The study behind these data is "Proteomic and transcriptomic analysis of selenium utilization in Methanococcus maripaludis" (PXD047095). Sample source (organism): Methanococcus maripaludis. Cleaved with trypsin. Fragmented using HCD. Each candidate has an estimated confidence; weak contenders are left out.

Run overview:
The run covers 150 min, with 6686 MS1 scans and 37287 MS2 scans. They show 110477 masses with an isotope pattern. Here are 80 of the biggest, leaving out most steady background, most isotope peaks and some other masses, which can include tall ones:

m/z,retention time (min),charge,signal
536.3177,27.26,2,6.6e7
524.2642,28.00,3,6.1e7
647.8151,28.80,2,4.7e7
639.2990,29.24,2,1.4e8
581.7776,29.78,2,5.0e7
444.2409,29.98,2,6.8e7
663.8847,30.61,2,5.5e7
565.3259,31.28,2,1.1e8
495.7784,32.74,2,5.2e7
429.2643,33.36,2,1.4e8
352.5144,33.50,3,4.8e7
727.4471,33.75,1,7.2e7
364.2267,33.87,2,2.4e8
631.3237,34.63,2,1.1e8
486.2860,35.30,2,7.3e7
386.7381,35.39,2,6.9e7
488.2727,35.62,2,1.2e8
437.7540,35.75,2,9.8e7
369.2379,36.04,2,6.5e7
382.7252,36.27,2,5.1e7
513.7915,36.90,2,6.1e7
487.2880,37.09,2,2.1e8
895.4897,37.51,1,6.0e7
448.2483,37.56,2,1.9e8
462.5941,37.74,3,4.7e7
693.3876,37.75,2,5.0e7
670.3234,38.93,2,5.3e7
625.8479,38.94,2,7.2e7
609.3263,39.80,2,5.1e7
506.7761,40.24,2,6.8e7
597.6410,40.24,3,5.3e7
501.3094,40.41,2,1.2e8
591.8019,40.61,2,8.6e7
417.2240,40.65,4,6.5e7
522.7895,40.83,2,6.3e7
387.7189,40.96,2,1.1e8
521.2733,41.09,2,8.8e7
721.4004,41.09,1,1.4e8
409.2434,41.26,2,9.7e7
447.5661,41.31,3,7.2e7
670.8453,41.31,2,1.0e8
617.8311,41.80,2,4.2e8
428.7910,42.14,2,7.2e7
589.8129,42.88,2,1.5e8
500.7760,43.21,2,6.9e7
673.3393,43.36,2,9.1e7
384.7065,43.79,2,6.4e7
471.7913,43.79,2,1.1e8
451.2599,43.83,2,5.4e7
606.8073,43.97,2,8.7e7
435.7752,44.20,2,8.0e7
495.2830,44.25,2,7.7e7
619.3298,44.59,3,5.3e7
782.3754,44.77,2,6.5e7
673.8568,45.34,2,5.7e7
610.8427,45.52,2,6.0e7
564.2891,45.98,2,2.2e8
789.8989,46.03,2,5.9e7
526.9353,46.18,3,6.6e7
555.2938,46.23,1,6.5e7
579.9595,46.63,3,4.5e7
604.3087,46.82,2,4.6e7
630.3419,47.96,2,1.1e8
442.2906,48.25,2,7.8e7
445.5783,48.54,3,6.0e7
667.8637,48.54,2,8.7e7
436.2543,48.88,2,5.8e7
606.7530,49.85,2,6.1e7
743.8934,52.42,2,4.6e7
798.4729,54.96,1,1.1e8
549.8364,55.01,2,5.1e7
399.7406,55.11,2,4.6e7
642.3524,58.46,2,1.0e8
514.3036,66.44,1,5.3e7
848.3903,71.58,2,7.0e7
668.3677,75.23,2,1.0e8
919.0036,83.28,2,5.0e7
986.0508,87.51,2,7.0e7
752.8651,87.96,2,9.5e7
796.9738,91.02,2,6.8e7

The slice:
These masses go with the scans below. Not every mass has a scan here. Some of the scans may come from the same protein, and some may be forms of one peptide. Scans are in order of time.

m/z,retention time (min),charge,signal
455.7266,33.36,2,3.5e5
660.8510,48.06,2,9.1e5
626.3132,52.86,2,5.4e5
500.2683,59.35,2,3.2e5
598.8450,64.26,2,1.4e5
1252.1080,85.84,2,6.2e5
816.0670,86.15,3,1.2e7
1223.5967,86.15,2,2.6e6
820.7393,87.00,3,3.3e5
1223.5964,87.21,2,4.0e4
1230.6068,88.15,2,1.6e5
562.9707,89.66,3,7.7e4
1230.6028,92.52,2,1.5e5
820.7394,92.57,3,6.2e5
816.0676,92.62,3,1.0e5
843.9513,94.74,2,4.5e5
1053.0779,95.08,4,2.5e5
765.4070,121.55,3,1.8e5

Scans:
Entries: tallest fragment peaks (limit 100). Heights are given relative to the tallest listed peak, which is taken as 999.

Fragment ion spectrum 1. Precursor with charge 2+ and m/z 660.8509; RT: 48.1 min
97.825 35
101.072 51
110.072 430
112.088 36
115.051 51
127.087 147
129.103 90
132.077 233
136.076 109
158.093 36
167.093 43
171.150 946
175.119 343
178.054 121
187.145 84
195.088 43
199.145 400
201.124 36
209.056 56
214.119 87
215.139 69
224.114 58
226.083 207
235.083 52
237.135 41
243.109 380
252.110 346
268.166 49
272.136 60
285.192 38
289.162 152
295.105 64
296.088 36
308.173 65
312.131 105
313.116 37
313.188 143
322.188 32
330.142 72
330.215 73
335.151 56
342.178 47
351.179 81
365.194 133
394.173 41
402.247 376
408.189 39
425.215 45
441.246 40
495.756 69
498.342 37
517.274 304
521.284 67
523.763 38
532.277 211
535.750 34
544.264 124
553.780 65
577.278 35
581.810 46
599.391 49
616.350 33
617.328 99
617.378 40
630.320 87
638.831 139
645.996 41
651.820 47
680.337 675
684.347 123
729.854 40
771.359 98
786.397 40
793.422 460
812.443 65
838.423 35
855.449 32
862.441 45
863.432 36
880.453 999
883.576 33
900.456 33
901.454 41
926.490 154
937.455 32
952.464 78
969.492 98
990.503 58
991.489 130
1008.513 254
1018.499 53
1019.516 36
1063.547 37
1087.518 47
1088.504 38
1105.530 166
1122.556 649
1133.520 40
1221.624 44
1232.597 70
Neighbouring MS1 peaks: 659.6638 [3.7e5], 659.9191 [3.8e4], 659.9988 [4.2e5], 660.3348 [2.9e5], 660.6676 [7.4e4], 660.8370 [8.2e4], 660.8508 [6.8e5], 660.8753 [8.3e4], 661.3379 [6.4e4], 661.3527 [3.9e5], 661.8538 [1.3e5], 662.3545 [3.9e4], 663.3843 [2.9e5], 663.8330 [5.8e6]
Peak identities:
175.119	y(1)
289.162	y(2)
402.247	y(3)
517.274	y(4)
680.337	y(5)
793.422	y(6)
880.453	y(7)
1008.513	y(8)
1122.556	y(9)
1221.624	y(10)
199.145	b(2)
313.188	b(3)
441.246	b(4)
158.093	y(1)-NH3
272.136	y(2)-NH3
862.441	y(7)-H2O
863.432	y(7)-NH3
990.503	y(8)-H2O
991.489	y(8)-NH3
495.756	y(8)-H2O++
1105.530	y(9)-NH3
171.150	a(2)
285.192	a(3)
201.124	int SL
214.119	int VN
243.109	int NQ
312.131	int NQS-H2O
330.142	int NQS
342.178	int VNQ
101.072	imm Q
112.088	imm R-NH3
136.076	imm Y
Leading candidate: VVNQSLYDINR
Estimated probability: 99%

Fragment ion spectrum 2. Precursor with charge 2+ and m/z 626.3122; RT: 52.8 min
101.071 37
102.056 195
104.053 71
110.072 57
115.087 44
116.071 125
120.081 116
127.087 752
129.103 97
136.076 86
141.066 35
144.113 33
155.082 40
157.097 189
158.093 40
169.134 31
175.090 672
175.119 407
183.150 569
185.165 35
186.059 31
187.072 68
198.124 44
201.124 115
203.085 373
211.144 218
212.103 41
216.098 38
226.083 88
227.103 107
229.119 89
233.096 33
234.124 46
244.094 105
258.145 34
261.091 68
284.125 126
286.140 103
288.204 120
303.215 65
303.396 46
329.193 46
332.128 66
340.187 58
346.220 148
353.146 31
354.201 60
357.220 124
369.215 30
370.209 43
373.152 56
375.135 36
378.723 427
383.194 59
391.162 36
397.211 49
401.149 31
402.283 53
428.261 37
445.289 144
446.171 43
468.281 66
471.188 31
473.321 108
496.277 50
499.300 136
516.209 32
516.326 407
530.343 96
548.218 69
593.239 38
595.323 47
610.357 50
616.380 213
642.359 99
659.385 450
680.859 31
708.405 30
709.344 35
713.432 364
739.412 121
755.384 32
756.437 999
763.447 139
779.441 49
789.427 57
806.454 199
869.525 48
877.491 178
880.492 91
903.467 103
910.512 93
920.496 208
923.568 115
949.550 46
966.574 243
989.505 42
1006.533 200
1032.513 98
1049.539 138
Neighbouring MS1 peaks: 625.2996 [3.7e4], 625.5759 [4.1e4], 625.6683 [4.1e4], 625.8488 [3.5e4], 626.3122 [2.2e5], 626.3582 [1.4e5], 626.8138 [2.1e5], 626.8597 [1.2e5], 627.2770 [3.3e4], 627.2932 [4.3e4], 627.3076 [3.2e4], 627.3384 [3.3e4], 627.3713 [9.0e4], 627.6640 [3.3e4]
Peak identities:
175.119	y(1)
303.215	y(2)
402.283	y(3)
473.321	y(4)
659.385	y(5)
806.454	y(6)
920.496	y(7)
1049.539	y(8)
203.085	b(2)
332.128	b(3)
446.171	b(4)
593.239	b(5)
158.093	y(1)-NH3
642.359	y(5)-NH3
789.427	y(6)-NH3
903.467	y(7)-NH3
1032.513	y(8)-NH3
175.090	a(2)
373.152	int ENF-H2O
375.135	int MEN
391.162	int ENF
102.056	imm E
104.053	imm M
120.081	imm F
Leading candidate: AMENFE[Carbamidomethyl]AVKR
Estimated probability: 75%

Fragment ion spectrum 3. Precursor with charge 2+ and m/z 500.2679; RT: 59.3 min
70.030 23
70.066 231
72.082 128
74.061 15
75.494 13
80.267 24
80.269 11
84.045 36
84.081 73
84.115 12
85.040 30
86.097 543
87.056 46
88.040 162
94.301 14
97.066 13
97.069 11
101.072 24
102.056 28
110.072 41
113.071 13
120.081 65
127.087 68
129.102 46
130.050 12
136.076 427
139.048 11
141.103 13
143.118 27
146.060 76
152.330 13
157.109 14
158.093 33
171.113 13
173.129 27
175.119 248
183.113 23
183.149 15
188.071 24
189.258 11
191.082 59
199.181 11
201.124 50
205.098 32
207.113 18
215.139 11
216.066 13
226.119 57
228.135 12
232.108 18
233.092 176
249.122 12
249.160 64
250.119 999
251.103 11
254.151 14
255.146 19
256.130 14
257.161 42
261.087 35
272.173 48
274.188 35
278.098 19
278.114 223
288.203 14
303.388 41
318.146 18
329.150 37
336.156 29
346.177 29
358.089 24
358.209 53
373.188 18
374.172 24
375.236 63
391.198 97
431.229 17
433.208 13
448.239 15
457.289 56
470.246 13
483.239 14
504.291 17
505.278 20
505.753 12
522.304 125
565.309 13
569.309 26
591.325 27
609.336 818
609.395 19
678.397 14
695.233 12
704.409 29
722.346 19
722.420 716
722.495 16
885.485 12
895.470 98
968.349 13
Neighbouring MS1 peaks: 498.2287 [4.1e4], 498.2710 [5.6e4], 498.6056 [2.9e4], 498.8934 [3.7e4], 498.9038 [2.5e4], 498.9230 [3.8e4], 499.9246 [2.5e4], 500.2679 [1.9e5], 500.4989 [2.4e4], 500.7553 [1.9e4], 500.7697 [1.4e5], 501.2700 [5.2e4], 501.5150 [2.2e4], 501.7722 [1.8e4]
Peak identities:
175.119	y(1)
274.188	y(2)
375.236	y(3)
522.304	y(4)
609.336	y(5)
722.420	y(6)
885.485	y(7)
278.114	b(2)
391.198	b(3)
157.109	y(1)-H2O
158.093	y(1)-NH3
257.161	y(2)-NH3
358.209	y(3)-NH3
504.291	y(4)-H2O
505.278	y(4)-NH3
591.325	y(5)-H2O
704.409	y(6)-H2O
261.087	b(2)-NH3
373.188	b(3)-H2O
374.172	b(3)-NH3
87.056	a(1)
250.119	a(2)
173.129	int IS-CO
183.113	int IS-H2O
201.124	int IS
249.122	int FT
318.146	int SFT-H2O
336.156	int SFT
72.082	imm V
74.061	imm T
86.097	imm L/I
120.081	imm F
136.076	imm Y
Leading candidate: NYISFTVR
Estimated probability: 99%

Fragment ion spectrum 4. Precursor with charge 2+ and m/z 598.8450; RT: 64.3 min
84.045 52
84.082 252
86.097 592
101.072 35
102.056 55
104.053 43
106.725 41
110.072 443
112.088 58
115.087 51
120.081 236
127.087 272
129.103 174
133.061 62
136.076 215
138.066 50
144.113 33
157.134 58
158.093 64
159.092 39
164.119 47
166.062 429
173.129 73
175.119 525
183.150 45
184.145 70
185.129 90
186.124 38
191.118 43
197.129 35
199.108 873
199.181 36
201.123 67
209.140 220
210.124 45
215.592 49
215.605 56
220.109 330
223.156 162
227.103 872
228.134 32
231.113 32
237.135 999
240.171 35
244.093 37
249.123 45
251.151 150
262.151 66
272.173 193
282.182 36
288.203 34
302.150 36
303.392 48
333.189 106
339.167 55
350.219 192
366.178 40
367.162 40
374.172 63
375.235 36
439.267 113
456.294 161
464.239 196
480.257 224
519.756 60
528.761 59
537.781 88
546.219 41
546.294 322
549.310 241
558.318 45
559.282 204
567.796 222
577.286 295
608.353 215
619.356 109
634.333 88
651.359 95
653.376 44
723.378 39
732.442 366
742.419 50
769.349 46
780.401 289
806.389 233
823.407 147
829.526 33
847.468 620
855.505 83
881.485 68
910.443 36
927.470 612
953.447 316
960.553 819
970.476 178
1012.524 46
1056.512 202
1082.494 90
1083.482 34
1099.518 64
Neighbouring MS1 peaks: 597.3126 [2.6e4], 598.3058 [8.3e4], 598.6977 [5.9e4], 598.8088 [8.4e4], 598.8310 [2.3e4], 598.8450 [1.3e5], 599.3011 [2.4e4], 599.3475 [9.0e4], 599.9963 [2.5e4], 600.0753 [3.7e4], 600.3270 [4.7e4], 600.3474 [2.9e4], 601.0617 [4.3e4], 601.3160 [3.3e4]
Peak identities:
175.119	y(1)
456.294	y(4)
619.356	y(5)
732.442	y(6)
847.468	y(7)
960.553	y(8)
549.310	y(9)++
237.135	b(2)
350.219	b(3)
158.093	y(1)-NH3
439.267	y(4)-NH3
723.378	b(6)-H2O
209.140	a(2)
282.182	int PIA
366.178	int HID
86.097	imm L/I
110.072	imm H
112.088	imm R-NH3
136.076	imm Y
Leading candidate: VHIDLYPIAR
Estimated probability: 99%

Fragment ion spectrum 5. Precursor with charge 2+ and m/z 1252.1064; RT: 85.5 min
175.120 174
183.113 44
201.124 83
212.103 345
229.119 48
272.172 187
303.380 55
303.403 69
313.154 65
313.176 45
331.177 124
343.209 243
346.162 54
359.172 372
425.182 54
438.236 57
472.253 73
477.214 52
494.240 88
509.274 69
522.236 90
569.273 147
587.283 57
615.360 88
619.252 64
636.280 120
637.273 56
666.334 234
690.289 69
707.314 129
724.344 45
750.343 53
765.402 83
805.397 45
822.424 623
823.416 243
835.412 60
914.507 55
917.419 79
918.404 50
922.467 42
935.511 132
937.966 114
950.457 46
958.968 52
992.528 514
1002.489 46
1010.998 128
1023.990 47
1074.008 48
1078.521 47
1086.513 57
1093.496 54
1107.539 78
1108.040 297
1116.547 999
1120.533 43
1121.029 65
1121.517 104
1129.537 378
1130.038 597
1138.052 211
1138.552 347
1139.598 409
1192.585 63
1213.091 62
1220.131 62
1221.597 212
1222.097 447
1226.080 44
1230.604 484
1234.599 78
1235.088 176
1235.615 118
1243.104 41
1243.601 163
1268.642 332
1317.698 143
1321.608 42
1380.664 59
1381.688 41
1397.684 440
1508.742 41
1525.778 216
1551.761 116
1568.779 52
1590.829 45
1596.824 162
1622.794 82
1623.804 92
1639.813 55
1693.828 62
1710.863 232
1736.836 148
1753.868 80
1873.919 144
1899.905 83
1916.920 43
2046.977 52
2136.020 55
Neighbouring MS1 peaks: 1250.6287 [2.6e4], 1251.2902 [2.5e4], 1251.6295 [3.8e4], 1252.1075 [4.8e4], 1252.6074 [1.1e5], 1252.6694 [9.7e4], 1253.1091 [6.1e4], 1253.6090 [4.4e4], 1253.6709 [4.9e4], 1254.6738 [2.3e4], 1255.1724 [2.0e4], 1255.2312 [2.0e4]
Peak identities: no ion series assigned
Leading candidate: unassigned

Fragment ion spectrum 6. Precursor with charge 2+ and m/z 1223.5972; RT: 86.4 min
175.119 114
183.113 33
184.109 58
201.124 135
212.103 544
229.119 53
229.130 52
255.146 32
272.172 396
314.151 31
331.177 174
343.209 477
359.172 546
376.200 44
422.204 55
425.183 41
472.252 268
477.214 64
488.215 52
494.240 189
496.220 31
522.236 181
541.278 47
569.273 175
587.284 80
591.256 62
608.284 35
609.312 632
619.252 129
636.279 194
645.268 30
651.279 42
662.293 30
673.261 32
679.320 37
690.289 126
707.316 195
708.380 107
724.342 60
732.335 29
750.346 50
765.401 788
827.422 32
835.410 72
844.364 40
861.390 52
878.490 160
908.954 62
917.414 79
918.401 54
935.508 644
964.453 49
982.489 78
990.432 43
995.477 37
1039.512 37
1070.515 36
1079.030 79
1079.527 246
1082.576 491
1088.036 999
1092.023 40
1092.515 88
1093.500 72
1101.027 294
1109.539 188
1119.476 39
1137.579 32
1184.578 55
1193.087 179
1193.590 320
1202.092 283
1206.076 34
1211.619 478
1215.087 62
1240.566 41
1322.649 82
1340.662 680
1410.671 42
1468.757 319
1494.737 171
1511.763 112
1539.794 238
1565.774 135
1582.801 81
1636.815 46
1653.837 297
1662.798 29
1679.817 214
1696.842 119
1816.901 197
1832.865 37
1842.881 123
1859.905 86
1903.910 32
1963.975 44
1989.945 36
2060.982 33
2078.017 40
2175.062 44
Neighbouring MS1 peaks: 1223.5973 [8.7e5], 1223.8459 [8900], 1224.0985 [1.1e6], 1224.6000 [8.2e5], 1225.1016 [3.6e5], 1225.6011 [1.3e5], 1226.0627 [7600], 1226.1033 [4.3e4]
Peak identities: no ion series assigned
Leading candidate: none found

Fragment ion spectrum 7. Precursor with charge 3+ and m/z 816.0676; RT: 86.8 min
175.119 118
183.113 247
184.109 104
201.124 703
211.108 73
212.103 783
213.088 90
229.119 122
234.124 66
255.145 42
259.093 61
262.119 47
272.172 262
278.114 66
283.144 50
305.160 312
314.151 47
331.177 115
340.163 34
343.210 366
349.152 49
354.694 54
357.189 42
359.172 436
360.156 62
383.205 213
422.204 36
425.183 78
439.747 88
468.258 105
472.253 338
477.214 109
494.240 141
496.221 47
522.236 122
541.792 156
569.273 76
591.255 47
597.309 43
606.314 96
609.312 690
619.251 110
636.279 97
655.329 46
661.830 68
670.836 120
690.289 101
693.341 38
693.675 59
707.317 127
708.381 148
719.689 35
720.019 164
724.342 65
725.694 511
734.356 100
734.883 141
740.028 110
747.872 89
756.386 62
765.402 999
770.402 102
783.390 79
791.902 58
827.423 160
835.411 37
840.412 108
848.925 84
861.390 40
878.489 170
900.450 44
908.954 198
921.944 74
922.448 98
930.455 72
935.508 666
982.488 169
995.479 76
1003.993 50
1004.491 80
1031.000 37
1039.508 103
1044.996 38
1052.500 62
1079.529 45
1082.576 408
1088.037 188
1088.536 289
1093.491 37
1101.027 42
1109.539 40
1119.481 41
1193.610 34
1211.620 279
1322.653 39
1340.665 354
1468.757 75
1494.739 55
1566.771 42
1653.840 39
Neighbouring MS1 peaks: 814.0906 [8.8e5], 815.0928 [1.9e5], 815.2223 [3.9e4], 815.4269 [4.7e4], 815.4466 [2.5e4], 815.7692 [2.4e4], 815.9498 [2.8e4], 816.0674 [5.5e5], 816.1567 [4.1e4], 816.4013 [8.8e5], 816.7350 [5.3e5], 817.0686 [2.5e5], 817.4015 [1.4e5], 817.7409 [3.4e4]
Peak identities: no ion series assigned
Leading candidate: no peptide assigned

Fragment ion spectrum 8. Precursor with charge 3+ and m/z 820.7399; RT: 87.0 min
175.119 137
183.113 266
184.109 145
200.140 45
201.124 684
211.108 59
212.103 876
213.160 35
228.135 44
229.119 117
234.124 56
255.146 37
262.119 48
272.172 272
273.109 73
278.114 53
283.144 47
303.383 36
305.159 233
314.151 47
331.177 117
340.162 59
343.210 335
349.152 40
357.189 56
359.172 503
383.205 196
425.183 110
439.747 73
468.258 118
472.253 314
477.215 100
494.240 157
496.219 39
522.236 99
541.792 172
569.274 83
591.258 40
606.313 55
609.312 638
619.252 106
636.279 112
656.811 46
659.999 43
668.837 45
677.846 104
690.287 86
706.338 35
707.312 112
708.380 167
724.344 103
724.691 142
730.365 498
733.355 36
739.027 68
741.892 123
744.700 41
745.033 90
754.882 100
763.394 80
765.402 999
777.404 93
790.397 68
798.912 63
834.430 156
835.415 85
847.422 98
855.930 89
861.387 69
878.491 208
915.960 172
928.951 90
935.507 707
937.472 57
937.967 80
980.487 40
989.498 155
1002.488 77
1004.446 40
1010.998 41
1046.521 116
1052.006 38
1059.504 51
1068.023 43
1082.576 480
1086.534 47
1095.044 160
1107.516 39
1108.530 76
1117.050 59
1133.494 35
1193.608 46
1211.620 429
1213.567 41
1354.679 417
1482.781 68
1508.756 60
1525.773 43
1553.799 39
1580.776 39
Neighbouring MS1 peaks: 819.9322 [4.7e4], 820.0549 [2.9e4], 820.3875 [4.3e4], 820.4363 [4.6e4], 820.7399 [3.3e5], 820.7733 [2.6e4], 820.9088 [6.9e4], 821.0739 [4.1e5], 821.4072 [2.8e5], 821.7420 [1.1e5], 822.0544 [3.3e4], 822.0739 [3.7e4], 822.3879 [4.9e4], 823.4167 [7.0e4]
Peak identities:
175.119	y(1)
272.172	y(2)
343.210	y(3)
472.253	y(4)
609.312	y(5)
305.159	y(5)++
708.380	y(6)
765.402	y(7)
383.205	y(7)++
878.491	y(8)
439.747	y(8)++
935.507	y(9)
468.258	y(9)++
1082.576	y(10)
541.792	y(10)++
1211.620	y(11)
606.313	y(11)++
1525.773	y(13)
763.394	y(13)++
798.912	y(14)++
855.930	y(15)++
937.472	y(16)++
1010.998	y(17)++
1068.023	y(18)++
744.700	y(19)+++
229.119	b(2)
1059.504	b(18)++
255.146	y(2)-NH3
1193.608	y(11)-H2O
1508.756	y(13)-NH3
754.882	y(13)-NH3++
790.397	y(14)-NH3++
847.422	y(15)-NH3++
928.951	y(16)-NH3++
1002.488	y(17)-NH3++
211.108	b(2)-H2O
569.274	b(5)-H2O
201.124	a(2)
184.109	int PN-CO
200.140	int AK
212.103	int PN
228.135	int GIG
234.124	int NF-CO
262.119	int NF
278.114	int YN
349.152	int YNA
359.172	int PNF
425.183	int NFY
496.219	int FYNA
522.236	int PNFY
636.279	int PNFYN
707.312	int PNFYNA
745.033	y(19)+++ isotope
937.967	y(16)++ isotope
Leading candidate: EVPNFYNAKE[Carbamidomethyl]EFGIGVHEAPR
Estimated probability: 45%
Next best: EVPNFYNAK[Carbamidomethyl]EEFGIGVHEAPR [30%]
Too few site-determining ions to place the modification firmly.

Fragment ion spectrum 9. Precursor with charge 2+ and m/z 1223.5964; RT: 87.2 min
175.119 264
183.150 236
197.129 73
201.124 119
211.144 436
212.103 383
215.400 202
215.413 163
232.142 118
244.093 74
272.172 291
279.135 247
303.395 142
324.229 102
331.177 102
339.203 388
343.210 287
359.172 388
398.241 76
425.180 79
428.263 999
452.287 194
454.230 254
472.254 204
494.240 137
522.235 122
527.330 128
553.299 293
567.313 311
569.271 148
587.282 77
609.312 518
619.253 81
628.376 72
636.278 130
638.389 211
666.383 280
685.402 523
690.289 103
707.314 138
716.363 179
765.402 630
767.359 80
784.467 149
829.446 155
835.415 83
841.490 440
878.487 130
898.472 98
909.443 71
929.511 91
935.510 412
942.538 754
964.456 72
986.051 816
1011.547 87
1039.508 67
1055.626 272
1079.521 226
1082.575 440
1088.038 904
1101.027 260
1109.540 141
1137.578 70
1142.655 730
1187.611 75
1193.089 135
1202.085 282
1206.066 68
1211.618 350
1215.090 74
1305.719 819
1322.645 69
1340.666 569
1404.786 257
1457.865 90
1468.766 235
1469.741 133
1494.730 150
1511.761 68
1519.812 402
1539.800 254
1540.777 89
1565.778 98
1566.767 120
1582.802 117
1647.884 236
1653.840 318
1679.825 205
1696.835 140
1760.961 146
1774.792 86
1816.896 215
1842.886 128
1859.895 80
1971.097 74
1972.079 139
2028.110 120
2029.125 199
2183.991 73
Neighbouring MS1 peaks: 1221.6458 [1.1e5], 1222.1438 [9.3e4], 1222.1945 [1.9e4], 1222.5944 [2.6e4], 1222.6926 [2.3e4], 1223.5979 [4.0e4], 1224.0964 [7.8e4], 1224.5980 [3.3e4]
Peak identities:
175.119	y(1)
272.172	y(2)
343.210	y(3)
472.254	y(4)
609.312	y(5)
765.402	y(7)
878.487	y(8)
935.510	y(9)
1082.575	y(10)
1211.618	y(11)
1340.666	y(12)
1511.761	y(13)
1582.802	y(14)
1696.835	y(15)
1859.895	y(16)
1109.540	y(19)++
587.282	b(5)
1322.645	y(12)-H2O
1494.730	y(13)-NH3
1565.778	y(14)-NH3
1679.825	y(15)-NH3
1842.886	y(16)-NH3
1101.027	y(19)-NH3++
569.271	b(5)-H2O
201.124	a(2)
1215.090	precursor-NH3++
359.172	int PNF
425.180	int NFY
522.235	int PNFY
636.278	int PNFYN
707.314	int PNFYNA
Leading candidate: EVPNFYNAK[Carbamyl]EEFGIGVHEAPR
Estimated probability: 90%

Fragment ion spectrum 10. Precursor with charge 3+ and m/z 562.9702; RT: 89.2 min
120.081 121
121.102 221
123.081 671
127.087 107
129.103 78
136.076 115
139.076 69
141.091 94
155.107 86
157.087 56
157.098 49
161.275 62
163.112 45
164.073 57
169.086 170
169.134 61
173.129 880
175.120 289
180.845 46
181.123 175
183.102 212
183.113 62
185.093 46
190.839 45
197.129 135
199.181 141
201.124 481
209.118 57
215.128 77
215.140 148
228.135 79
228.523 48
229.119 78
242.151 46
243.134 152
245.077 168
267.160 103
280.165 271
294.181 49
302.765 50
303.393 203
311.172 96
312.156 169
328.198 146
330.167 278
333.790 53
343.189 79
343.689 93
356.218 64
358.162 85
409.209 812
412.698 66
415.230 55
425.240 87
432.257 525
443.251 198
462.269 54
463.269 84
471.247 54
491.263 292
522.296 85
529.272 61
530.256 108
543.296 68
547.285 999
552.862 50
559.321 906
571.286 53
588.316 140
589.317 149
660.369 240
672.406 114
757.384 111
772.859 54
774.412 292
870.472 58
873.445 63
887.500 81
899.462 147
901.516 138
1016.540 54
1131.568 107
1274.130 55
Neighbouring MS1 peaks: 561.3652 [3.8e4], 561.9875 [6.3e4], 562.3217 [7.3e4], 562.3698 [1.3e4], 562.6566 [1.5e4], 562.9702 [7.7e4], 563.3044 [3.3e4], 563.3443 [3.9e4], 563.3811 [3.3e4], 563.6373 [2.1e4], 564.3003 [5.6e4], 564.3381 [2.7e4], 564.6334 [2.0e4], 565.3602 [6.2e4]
Peak identities:
175.120	y(1)
432.257	y(4)
547.285	y(5)
660.369	y(6)
774.412	y(7)
887.500	y(8)
1016.540	y(9)
1131.568	y(10)
201.124	b(2)
330.167	b(3)
443.251	b(4)
415.230	y(4)-NH3
529.272	y(5)-H2O
530.256	y(5)-NH3
757.384	y(7)-NH3
870.472	y(8)-NH3
183.113	b(2)-H2O
312.156	b(3)-H2O
425.240	b(4)-H2O
173.129	a(2)
356.218	int LEL
358.162	int IDE
471.247	int ELID
Leading candidate: SLELIDELNIN[Deamidated]GTVR
Estimated probability: 99%

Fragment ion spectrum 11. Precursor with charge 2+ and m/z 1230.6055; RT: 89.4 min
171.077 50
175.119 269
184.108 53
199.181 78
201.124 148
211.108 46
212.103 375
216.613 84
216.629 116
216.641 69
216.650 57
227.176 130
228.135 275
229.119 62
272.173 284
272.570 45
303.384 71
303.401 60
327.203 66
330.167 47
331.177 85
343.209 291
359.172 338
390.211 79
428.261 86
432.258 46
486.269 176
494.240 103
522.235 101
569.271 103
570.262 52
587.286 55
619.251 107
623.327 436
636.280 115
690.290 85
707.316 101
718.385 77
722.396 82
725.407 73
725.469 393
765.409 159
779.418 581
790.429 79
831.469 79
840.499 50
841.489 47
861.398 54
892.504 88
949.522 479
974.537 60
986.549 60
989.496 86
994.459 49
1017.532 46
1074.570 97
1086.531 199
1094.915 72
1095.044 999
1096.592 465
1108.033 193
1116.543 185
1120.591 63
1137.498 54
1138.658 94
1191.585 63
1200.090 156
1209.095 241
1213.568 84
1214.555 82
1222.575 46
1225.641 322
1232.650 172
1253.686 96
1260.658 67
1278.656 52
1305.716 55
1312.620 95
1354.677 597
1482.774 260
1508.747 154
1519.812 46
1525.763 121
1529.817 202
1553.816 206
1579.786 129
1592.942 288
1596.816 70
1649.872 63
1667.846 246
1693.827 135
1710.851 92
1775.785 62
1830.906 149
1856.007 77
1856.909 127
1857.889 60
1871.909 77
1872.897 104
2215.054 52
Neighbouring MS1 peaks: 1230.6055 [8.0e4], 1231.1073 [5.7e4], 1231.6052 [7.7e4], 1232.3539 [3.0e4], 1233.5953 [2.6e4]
Peak identities:
175.119	y(1)
272.173	y(2)
343.209	y(3)
765.409	y(7)
1525.763	y(13)
1596.816	y(14)
1710.851	y(15)
1116.543	y(19)++
229.119	b(2)
587.286	b(5)
1508.747	y(13)-NH3
1579.786	y(14)-NH3
1693.827	y(15)-NH3
1856.909	y(16)-NH3
2215.054	y(19)-NH3
1108.033	y(19)-NH3++
211.108	b(2)-H2O
569.271	b(5)-H2O
570.262	b(5)-NH3
201.124	a(2)
Leading candidate: EVPNFYNAKEE[Carbamidomethyl]FGIGVHEAPR
Estimated probability: 15%
Next best: EVPNFYNAKE[Carbamidomethyl]EFGIGVHEAPR [10%]; EVPNFYNAK[Carbamidomethyl]EEFGIGVHEAPR [10%]
Too few site-determining ions to place the modification firmly.

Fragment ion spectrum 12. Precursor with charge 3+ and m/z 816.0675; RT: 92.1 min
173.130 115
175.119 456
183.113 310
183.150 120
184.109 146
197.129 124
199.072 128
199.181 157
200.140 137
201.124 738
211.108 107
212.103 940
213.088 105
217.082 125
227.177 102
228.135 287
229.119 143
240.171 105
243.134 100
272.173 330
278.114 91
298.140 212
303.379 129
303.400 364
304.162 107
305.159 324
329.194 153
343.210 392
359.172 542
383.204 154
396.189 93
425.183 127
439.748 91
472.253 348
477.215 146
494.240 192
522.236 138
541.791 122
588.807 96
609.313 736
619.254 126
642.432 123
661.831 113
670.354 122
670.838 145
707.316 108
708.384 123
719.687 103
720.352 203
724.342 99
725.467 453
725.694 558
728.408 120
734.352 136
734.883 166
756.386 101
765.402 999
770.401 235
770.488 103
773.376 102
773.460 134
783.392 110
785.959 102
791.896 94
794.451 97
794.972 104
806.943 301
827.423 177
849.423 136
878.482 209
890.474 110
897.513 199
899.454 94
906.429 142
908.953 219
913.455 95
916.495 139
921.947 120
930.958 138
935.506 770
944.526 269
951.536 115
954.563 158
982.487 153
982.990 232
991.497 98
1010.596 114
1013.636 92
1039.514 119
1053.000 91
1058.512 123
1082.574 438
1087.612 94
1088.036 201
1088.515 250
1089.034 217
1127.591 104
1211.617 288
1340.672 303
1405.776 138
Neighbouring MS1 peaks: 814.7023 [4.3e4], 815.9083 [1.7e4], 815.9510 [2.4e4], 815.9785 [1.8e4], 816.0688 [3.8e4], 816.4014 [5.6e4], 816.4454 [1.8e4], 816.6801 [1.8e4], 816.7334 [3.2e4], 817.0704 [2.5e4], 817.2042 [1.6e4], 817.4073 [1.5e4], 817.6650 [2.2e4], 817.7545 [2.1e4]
Peak identities: no ion series assigned
Leading candidate: unidentified

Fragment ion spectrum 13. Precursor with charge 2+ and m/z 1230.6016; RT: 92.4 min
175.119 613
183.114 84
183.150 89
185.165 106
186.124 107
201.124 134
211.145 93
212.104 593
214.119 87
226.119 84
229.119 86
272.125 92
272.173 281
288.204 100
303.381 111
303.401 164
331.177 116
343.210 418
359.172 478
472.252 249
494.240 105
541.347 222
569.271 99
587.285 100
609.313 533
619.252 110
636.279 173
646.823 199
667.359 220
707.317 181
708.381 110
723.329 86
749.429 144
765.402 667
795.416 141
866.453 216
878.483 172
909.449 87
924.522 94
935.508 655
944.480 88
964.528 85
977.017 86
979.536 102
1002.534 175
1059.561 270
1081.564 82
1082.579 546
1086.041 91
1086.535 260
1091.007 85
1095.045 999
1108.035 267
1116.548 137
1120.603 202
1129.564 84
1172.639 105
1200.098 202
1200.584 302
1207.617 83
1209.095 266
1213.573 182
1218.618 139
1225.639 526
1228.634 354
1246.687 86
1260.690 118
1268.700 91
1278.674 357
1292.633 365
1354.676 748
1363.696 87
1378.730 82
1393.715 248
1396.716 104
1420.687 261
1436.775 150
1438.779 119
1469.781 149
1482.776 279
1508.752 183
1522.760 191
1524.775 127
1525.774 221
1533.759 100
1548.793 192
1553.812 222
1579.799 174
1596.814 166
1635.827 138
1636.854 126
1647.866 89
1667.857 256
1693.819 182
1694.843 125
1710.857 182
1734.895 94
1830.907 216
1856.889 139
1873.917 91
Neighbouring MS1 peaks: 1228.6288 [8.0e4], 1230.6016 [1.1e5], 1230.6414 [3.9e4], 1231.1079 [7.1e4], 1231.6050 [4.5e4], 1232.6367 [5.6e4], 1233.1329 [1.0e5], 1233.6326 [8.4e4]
Peak identities:
175.119	y(1)
272.173	y(2)
343.210	y(3)
472.252	y(4)
609.313	y(5)
708.381	y(6)
765.402	y(7)
878.483	y(8)
935.508	y(9)
1082.579	y(10)
1525.774	y(13)
1596.814	y(14)
1710.857	y(15)
1873.917	y(16)
1116.548	y(19)++
229.119	b(2)
587.285	b(5)
1508.752	y(13)-NH3
1579.799	y(14)-NH3
1693.819	y(15)-NH3
1856.889	y(16)-NH3
1108.035	y(19)-NH3++
569.271	b(5)-H2O
201.124	a(2)
359.172	int PNF
636.279	int PNFYN
707.317	int PNFYNA
Leading candidate: EVPNFYNAKEE[Carbamidomethyl]FGIGVHEAPR
Estimated probability: 30%
Next best: EVPNFYNAKE[Carbamidomethyl]EFGIGVHEAPR [25%]; EVPNFYNAK[Carbamidomethyl]EEFGIGVHEAPR [20%]
Too few site-determining ions to place the modification firmly.

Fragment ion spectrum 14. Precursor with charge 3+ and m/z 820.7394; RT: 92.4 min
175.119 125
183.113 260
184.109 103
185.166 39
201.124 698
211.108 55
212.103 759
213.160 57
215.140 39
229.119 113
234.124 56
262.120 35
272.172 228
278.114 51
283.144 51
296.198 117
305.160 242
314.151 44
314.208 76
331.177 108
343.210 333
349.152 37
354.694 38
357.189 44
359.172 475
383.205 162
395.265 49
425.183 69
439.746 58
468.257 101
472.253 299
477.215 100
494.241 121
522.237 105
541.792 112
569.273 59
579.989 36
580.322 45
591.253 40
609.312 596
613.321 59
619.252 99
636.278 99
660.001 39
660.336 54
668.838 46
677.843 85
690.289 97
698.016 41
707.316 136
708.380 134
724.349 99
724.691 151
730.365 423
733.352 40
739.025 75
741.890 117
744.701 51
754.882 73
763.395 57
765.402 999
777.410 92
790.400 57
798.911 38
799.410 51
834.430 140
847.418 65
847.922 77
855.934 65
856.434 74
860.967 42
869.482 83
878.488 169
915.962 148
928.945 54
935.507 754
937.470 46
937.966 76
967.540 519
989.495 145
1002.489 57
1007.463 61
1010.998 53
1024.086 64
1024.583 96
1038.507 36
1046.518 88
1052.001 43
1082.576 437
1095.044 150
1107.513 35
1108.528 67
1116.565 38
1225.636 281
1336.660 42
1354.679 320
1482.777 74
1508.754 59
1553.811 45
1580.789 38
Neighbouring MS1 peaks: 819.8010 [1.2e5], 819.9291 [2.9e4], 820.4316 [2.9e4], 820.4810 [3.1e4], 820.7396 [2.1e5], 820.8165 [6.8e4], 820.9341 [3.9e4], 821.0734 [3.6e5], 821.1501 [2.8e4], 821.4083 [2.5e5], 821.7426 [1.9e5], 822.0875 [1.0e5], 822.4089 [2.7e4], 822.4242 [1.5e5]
Peak identities:
175.119	y(1)
272.172	y(2)
343.210	y(3)
472.253	y(4)
609.312	y(5)
305.160	y(5)++
708.380	y(6)
354.694	y(6)++
765.402	y(7)
383.205	y(7)++
878.488	y(8)
439.746	y(8)++
935.507	y(9)
468.257	y(9)++
1082.576	y(10)
541.792	y(10)++
763.395	y(13)++
798.911	y(14)++
855.934	y(15)++
937.470	y(16)++
1010.998	y(17)++
744.701	y(19)+++
229.119	b(2)
1508.754	y(13)-NH3
754.882	y(13)-NH3++
790.400	y(14)-NH3++
847.418	y(15)-NH3++
928.945	y(16)-NH3++
1002.489	y(17)-NH3++
211.108	b(2)-H2O
569.273	b(5)-H2O
201.124	a(2)
184.109	int PN-CO
212.103	int PN
234.124	int NF-CO
262.120	int NF
278.114	int YN
349.152	int YNA
359.172	int PNF
425.183	int NFY
522.237	int PNFY
636.278	int PNFYN
707.316	int PNFYNA
799.410	y(14)++ isotope
847.922	y(15)-NH3++ isotope
856.434	y(15)++ isotope
937.966	y(16)++ isotope
Leading candidate: EVPNFYNAKEE[Carbamidomethyl]FGIGVHEAPR
Estimated probability: 30%
Next best: EVPNFYNAKE[Carbamidomethyl]EFGIGVHEAPR [25%]; EVPNFYNAK[Carbamidomethyl]EEFGIGVHEAPR [20%]
Too few site-determining ions to place the modification firmly.

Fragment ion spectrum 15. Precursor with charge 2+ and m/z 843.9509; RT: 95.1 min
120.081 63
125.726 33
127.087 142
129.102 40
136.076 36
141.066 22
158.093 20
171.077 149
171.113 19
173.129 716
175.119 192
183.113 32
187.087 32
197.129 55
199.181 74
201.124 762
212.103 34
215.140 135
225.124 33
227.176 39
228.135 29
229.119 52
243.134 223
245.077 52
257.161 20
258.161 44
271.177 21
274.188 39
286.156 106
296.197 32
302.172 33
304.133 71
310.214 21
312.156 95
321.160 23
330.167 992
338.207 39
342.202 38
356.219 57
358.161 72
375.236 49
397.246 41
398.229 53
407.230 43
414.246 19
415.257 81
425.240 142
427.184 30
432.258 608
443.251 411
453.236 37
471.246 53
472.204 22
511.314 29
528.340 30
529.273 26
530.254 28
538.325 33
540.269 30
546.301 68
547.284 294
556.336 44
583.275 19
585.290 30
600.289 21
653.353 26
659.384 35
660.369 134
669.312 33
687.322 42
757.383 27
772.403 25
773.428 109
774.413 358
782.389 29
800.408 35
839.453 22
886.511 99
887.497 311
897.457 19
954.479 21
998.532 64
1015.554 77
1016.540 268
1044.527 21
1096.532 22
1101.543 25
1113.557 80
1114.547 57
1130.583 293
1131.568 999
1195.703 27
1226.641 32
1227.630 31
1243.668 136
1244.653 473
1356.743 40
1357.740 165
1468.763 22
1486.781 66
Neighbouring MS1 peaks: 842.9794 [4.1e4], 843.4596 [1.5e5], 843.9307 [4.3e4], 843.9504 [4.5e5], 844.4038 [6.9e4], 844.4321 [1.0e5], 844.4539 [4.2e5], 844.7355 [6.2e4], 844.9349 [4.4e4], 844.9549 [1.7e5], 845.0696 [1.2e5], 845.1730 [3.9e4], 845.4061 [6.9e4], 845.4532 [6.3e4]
Same neutral mass as scan 10, at another charge, but 6 min later. Shared peaks include that scan's y(1), y(4), y(5), y(6), y(7), y(8), y(9) and y(10).
Peak identities:
175.119	y(1)
274.188	y(2)
375.236	y(3)
432.258	y(4)
547.284	y(5)
660.369	y(6)
774.413	y(7)
887.497	y(8)
1016.540	y(9)
1131.568	y(10)
1244.653	y(11)
1357.740	y(12)
1486.781	y(13)
201.124	b(2)
330.167	b(3)
443.251	b(4)
556.336	b(5)
800.408	b(7)
158.093	y(1)-NH3
257.161	y(2)-NH3
414.246	y(4)-H2O
529.273	y(5)-H2O
530.254	y(5)-NH3
757.383	y(7)-NH3
998.532	y(9)-H2O
1113.557	y(10)-H2O
1114.547	y(10)-NH3
1226.641	y(11)-H2O
1227.630	y(11)-NH3
1468.763	y(13)-H2O
183.113	b(2)-H2O
312.156	b(3)-H2O
425.240	b(4)-H2O
538.325	b(5)-H2O
653.353	b(6)-H2O
782.389	b(7)-H2O
173.129	a(2)
302.172	a(3)
415.257	a(4)
528.340	a(5)
199.181	int LI-CO
215.140	int LE-CO
225.124	int LE-H2O
227.176	int LI
228.135	int LN
229.119	int ID
243.134	int LE
245.077	int DE
338.207	int LEL-H2O
342.202	int LID
356.219	int LEL
358.161	int IDE
471.246	int ELID
472.204	int DELN
Leading candidate: SLELIDELNIN[Deamidated]GTVR
Estimated probability: 99%

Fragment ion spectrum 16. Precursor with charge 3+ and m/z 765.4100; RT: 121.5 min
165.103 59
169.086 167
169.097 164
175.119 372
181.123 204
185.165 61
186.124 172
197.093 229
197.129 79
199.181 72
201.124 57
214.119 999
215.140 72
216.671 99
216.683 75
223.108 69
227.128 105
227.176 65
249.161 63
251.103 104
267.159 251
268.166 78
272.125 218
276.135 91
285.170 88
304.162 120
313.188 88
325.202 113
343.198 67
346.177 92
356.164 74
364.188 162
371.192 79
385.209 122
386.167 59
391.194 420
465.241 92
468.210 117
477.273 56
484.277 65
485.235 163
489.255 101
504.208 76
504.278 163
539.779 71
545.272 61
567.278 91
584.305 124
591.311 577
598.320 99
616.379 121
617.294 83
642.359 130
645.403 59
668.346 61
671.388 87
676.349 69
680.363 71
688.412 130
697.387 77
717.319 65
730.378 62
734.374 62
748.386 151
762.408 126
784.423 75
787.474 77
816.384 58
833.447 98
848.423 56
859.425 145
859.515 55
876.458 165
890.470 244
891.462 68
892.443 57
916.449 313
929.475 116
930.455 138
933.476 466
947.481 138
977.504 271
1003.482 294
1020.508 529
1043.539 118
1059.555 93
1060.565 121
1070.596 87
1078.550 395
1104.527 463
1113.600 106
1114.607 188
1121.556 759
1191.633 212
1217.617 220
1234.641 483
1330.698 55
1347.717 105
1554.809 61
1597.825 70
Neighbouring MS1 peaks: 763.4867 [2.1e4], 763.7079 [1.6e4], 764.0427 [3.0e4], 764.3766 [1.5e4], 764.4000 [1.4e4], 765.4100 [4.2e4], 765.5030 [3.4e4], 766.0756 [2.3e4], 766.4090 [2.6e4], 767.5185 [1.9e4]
Peak identities:
175.119	y(1)
304.162	y(2)
391.194	y(3)
504.278	y(4)
591.311	y(5)
762.408	y(6)
876.458	y(7)
933.476	y(8)
1020.508	y(9)
1121.556	y(10)
1234.641	y(11)
1347.717	y(12)
1597.825	y(14)
214.119	b(2)
313.188	b(3)
485.235	b(5)
584.305	b(6)
697.387	b(7)
784.423	b(8)
947.481	b(9)
1060.565	b(10)
859.425	y(7)-NH3
916.449	y(8)-NH3
1003.482	y(9)-NH3
1104.527	y(10)-NH3
1217.617	y(11)-NH3
1330.698	y(12)-NH3
197.093	b(2)-NH3
468.210	b(5)-NH3
567.278	b(6)-NH3
680.363	b(7)-NH3
929.475	b(9)-H2O
930.455	b(9)-NH3
1043.539	b(10)-NH3
186.124	a(2)
197.129	int IT-H2O
199.181	int II-CO
201.124	int IS
215.140	int IT
223.108	int SY-CO
227.176	int II
251.103	int SY
272.125	int VGD
346.177	int ISY-H2O
364.188	int ISY
371.192	int VGDV
385.209	int GDVI
386.167	int NVGD
477.273	int ISYI
Leading candidate: VNVGDVISYIITSGNK[Carbamyl]SISER
Estimated probability: 90%

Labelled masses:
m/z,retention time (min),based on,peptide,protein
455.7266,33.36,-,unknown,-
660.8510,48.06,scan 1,VVNQSLYDINR,DNA polymerase (A0A8T4CNZ9)
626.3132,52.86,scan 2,AMENFE[Carbamidomethyl]AVKR (uncertain),"fruA, if the peptide is right"
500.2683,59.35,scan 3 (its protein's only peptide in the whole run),NYISFTVR,asrC (rests on one peptide)
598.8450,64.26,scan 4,VHIDLYPIAR,DNA polymerase (A0A8T4CNZ9)
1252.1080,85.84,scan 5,unknown,-
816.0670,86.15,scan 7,unknown,-
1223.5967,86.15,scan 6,unknown,-
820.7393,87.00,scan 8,EVPNFYNAKE[Carbamidomethyl]EFGIGVHEAPR (only a guess),"fruA, if the peptide is right"
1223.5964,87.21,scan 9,EVPNFYNAK[Carbamyl]EEFGIGVHEAPR,fruA
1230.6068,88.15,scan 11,EVPNFYNAKEE[Carbamidomethyl]FGIGVHEAPR (only a guess),"fruA, if the peptide is right"
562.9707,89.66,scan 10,SLELIDELNIN[Deamidated]GTVR,fruA
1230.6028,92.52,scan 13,EVPNFYNAKEE[Carbamidomethyl]FGIGVHEAPR (only a guess),"fruA, if the peptide is right"
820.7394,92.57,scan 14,EVPNFYNAKEE[Carbamidomethyl]FGIGVHEAPR (only a guess),"fruA, if the peptide is right"
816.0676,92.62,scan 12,unknown,-
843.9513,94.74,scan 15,SLELIDELNIN[Deamidated]GTVR,fruA
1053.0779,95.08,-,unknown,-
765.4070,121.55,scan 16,VNVGDVISYIITSGNK[Carbamyl]SISER,DNA polymerase (A0A8T4CNZ9)

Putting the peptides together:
- Scans 1, 4 and 16: 3 peptides of DNA polymerase (HNP85_001802, A0A8T4CNZ9). These scans cover residues 266-275, 344-354 and 712-732 of its 784 residues.
- Scans 9, 10 and 15: 2 peptides of Coenzyme F420 hydrogenase subunit alpha (fruA, A0A2L1CBU4). These scans cover residues 303-338 of its 414 residues. Scans 2, 8, 11, 13 and 14 may belong here too.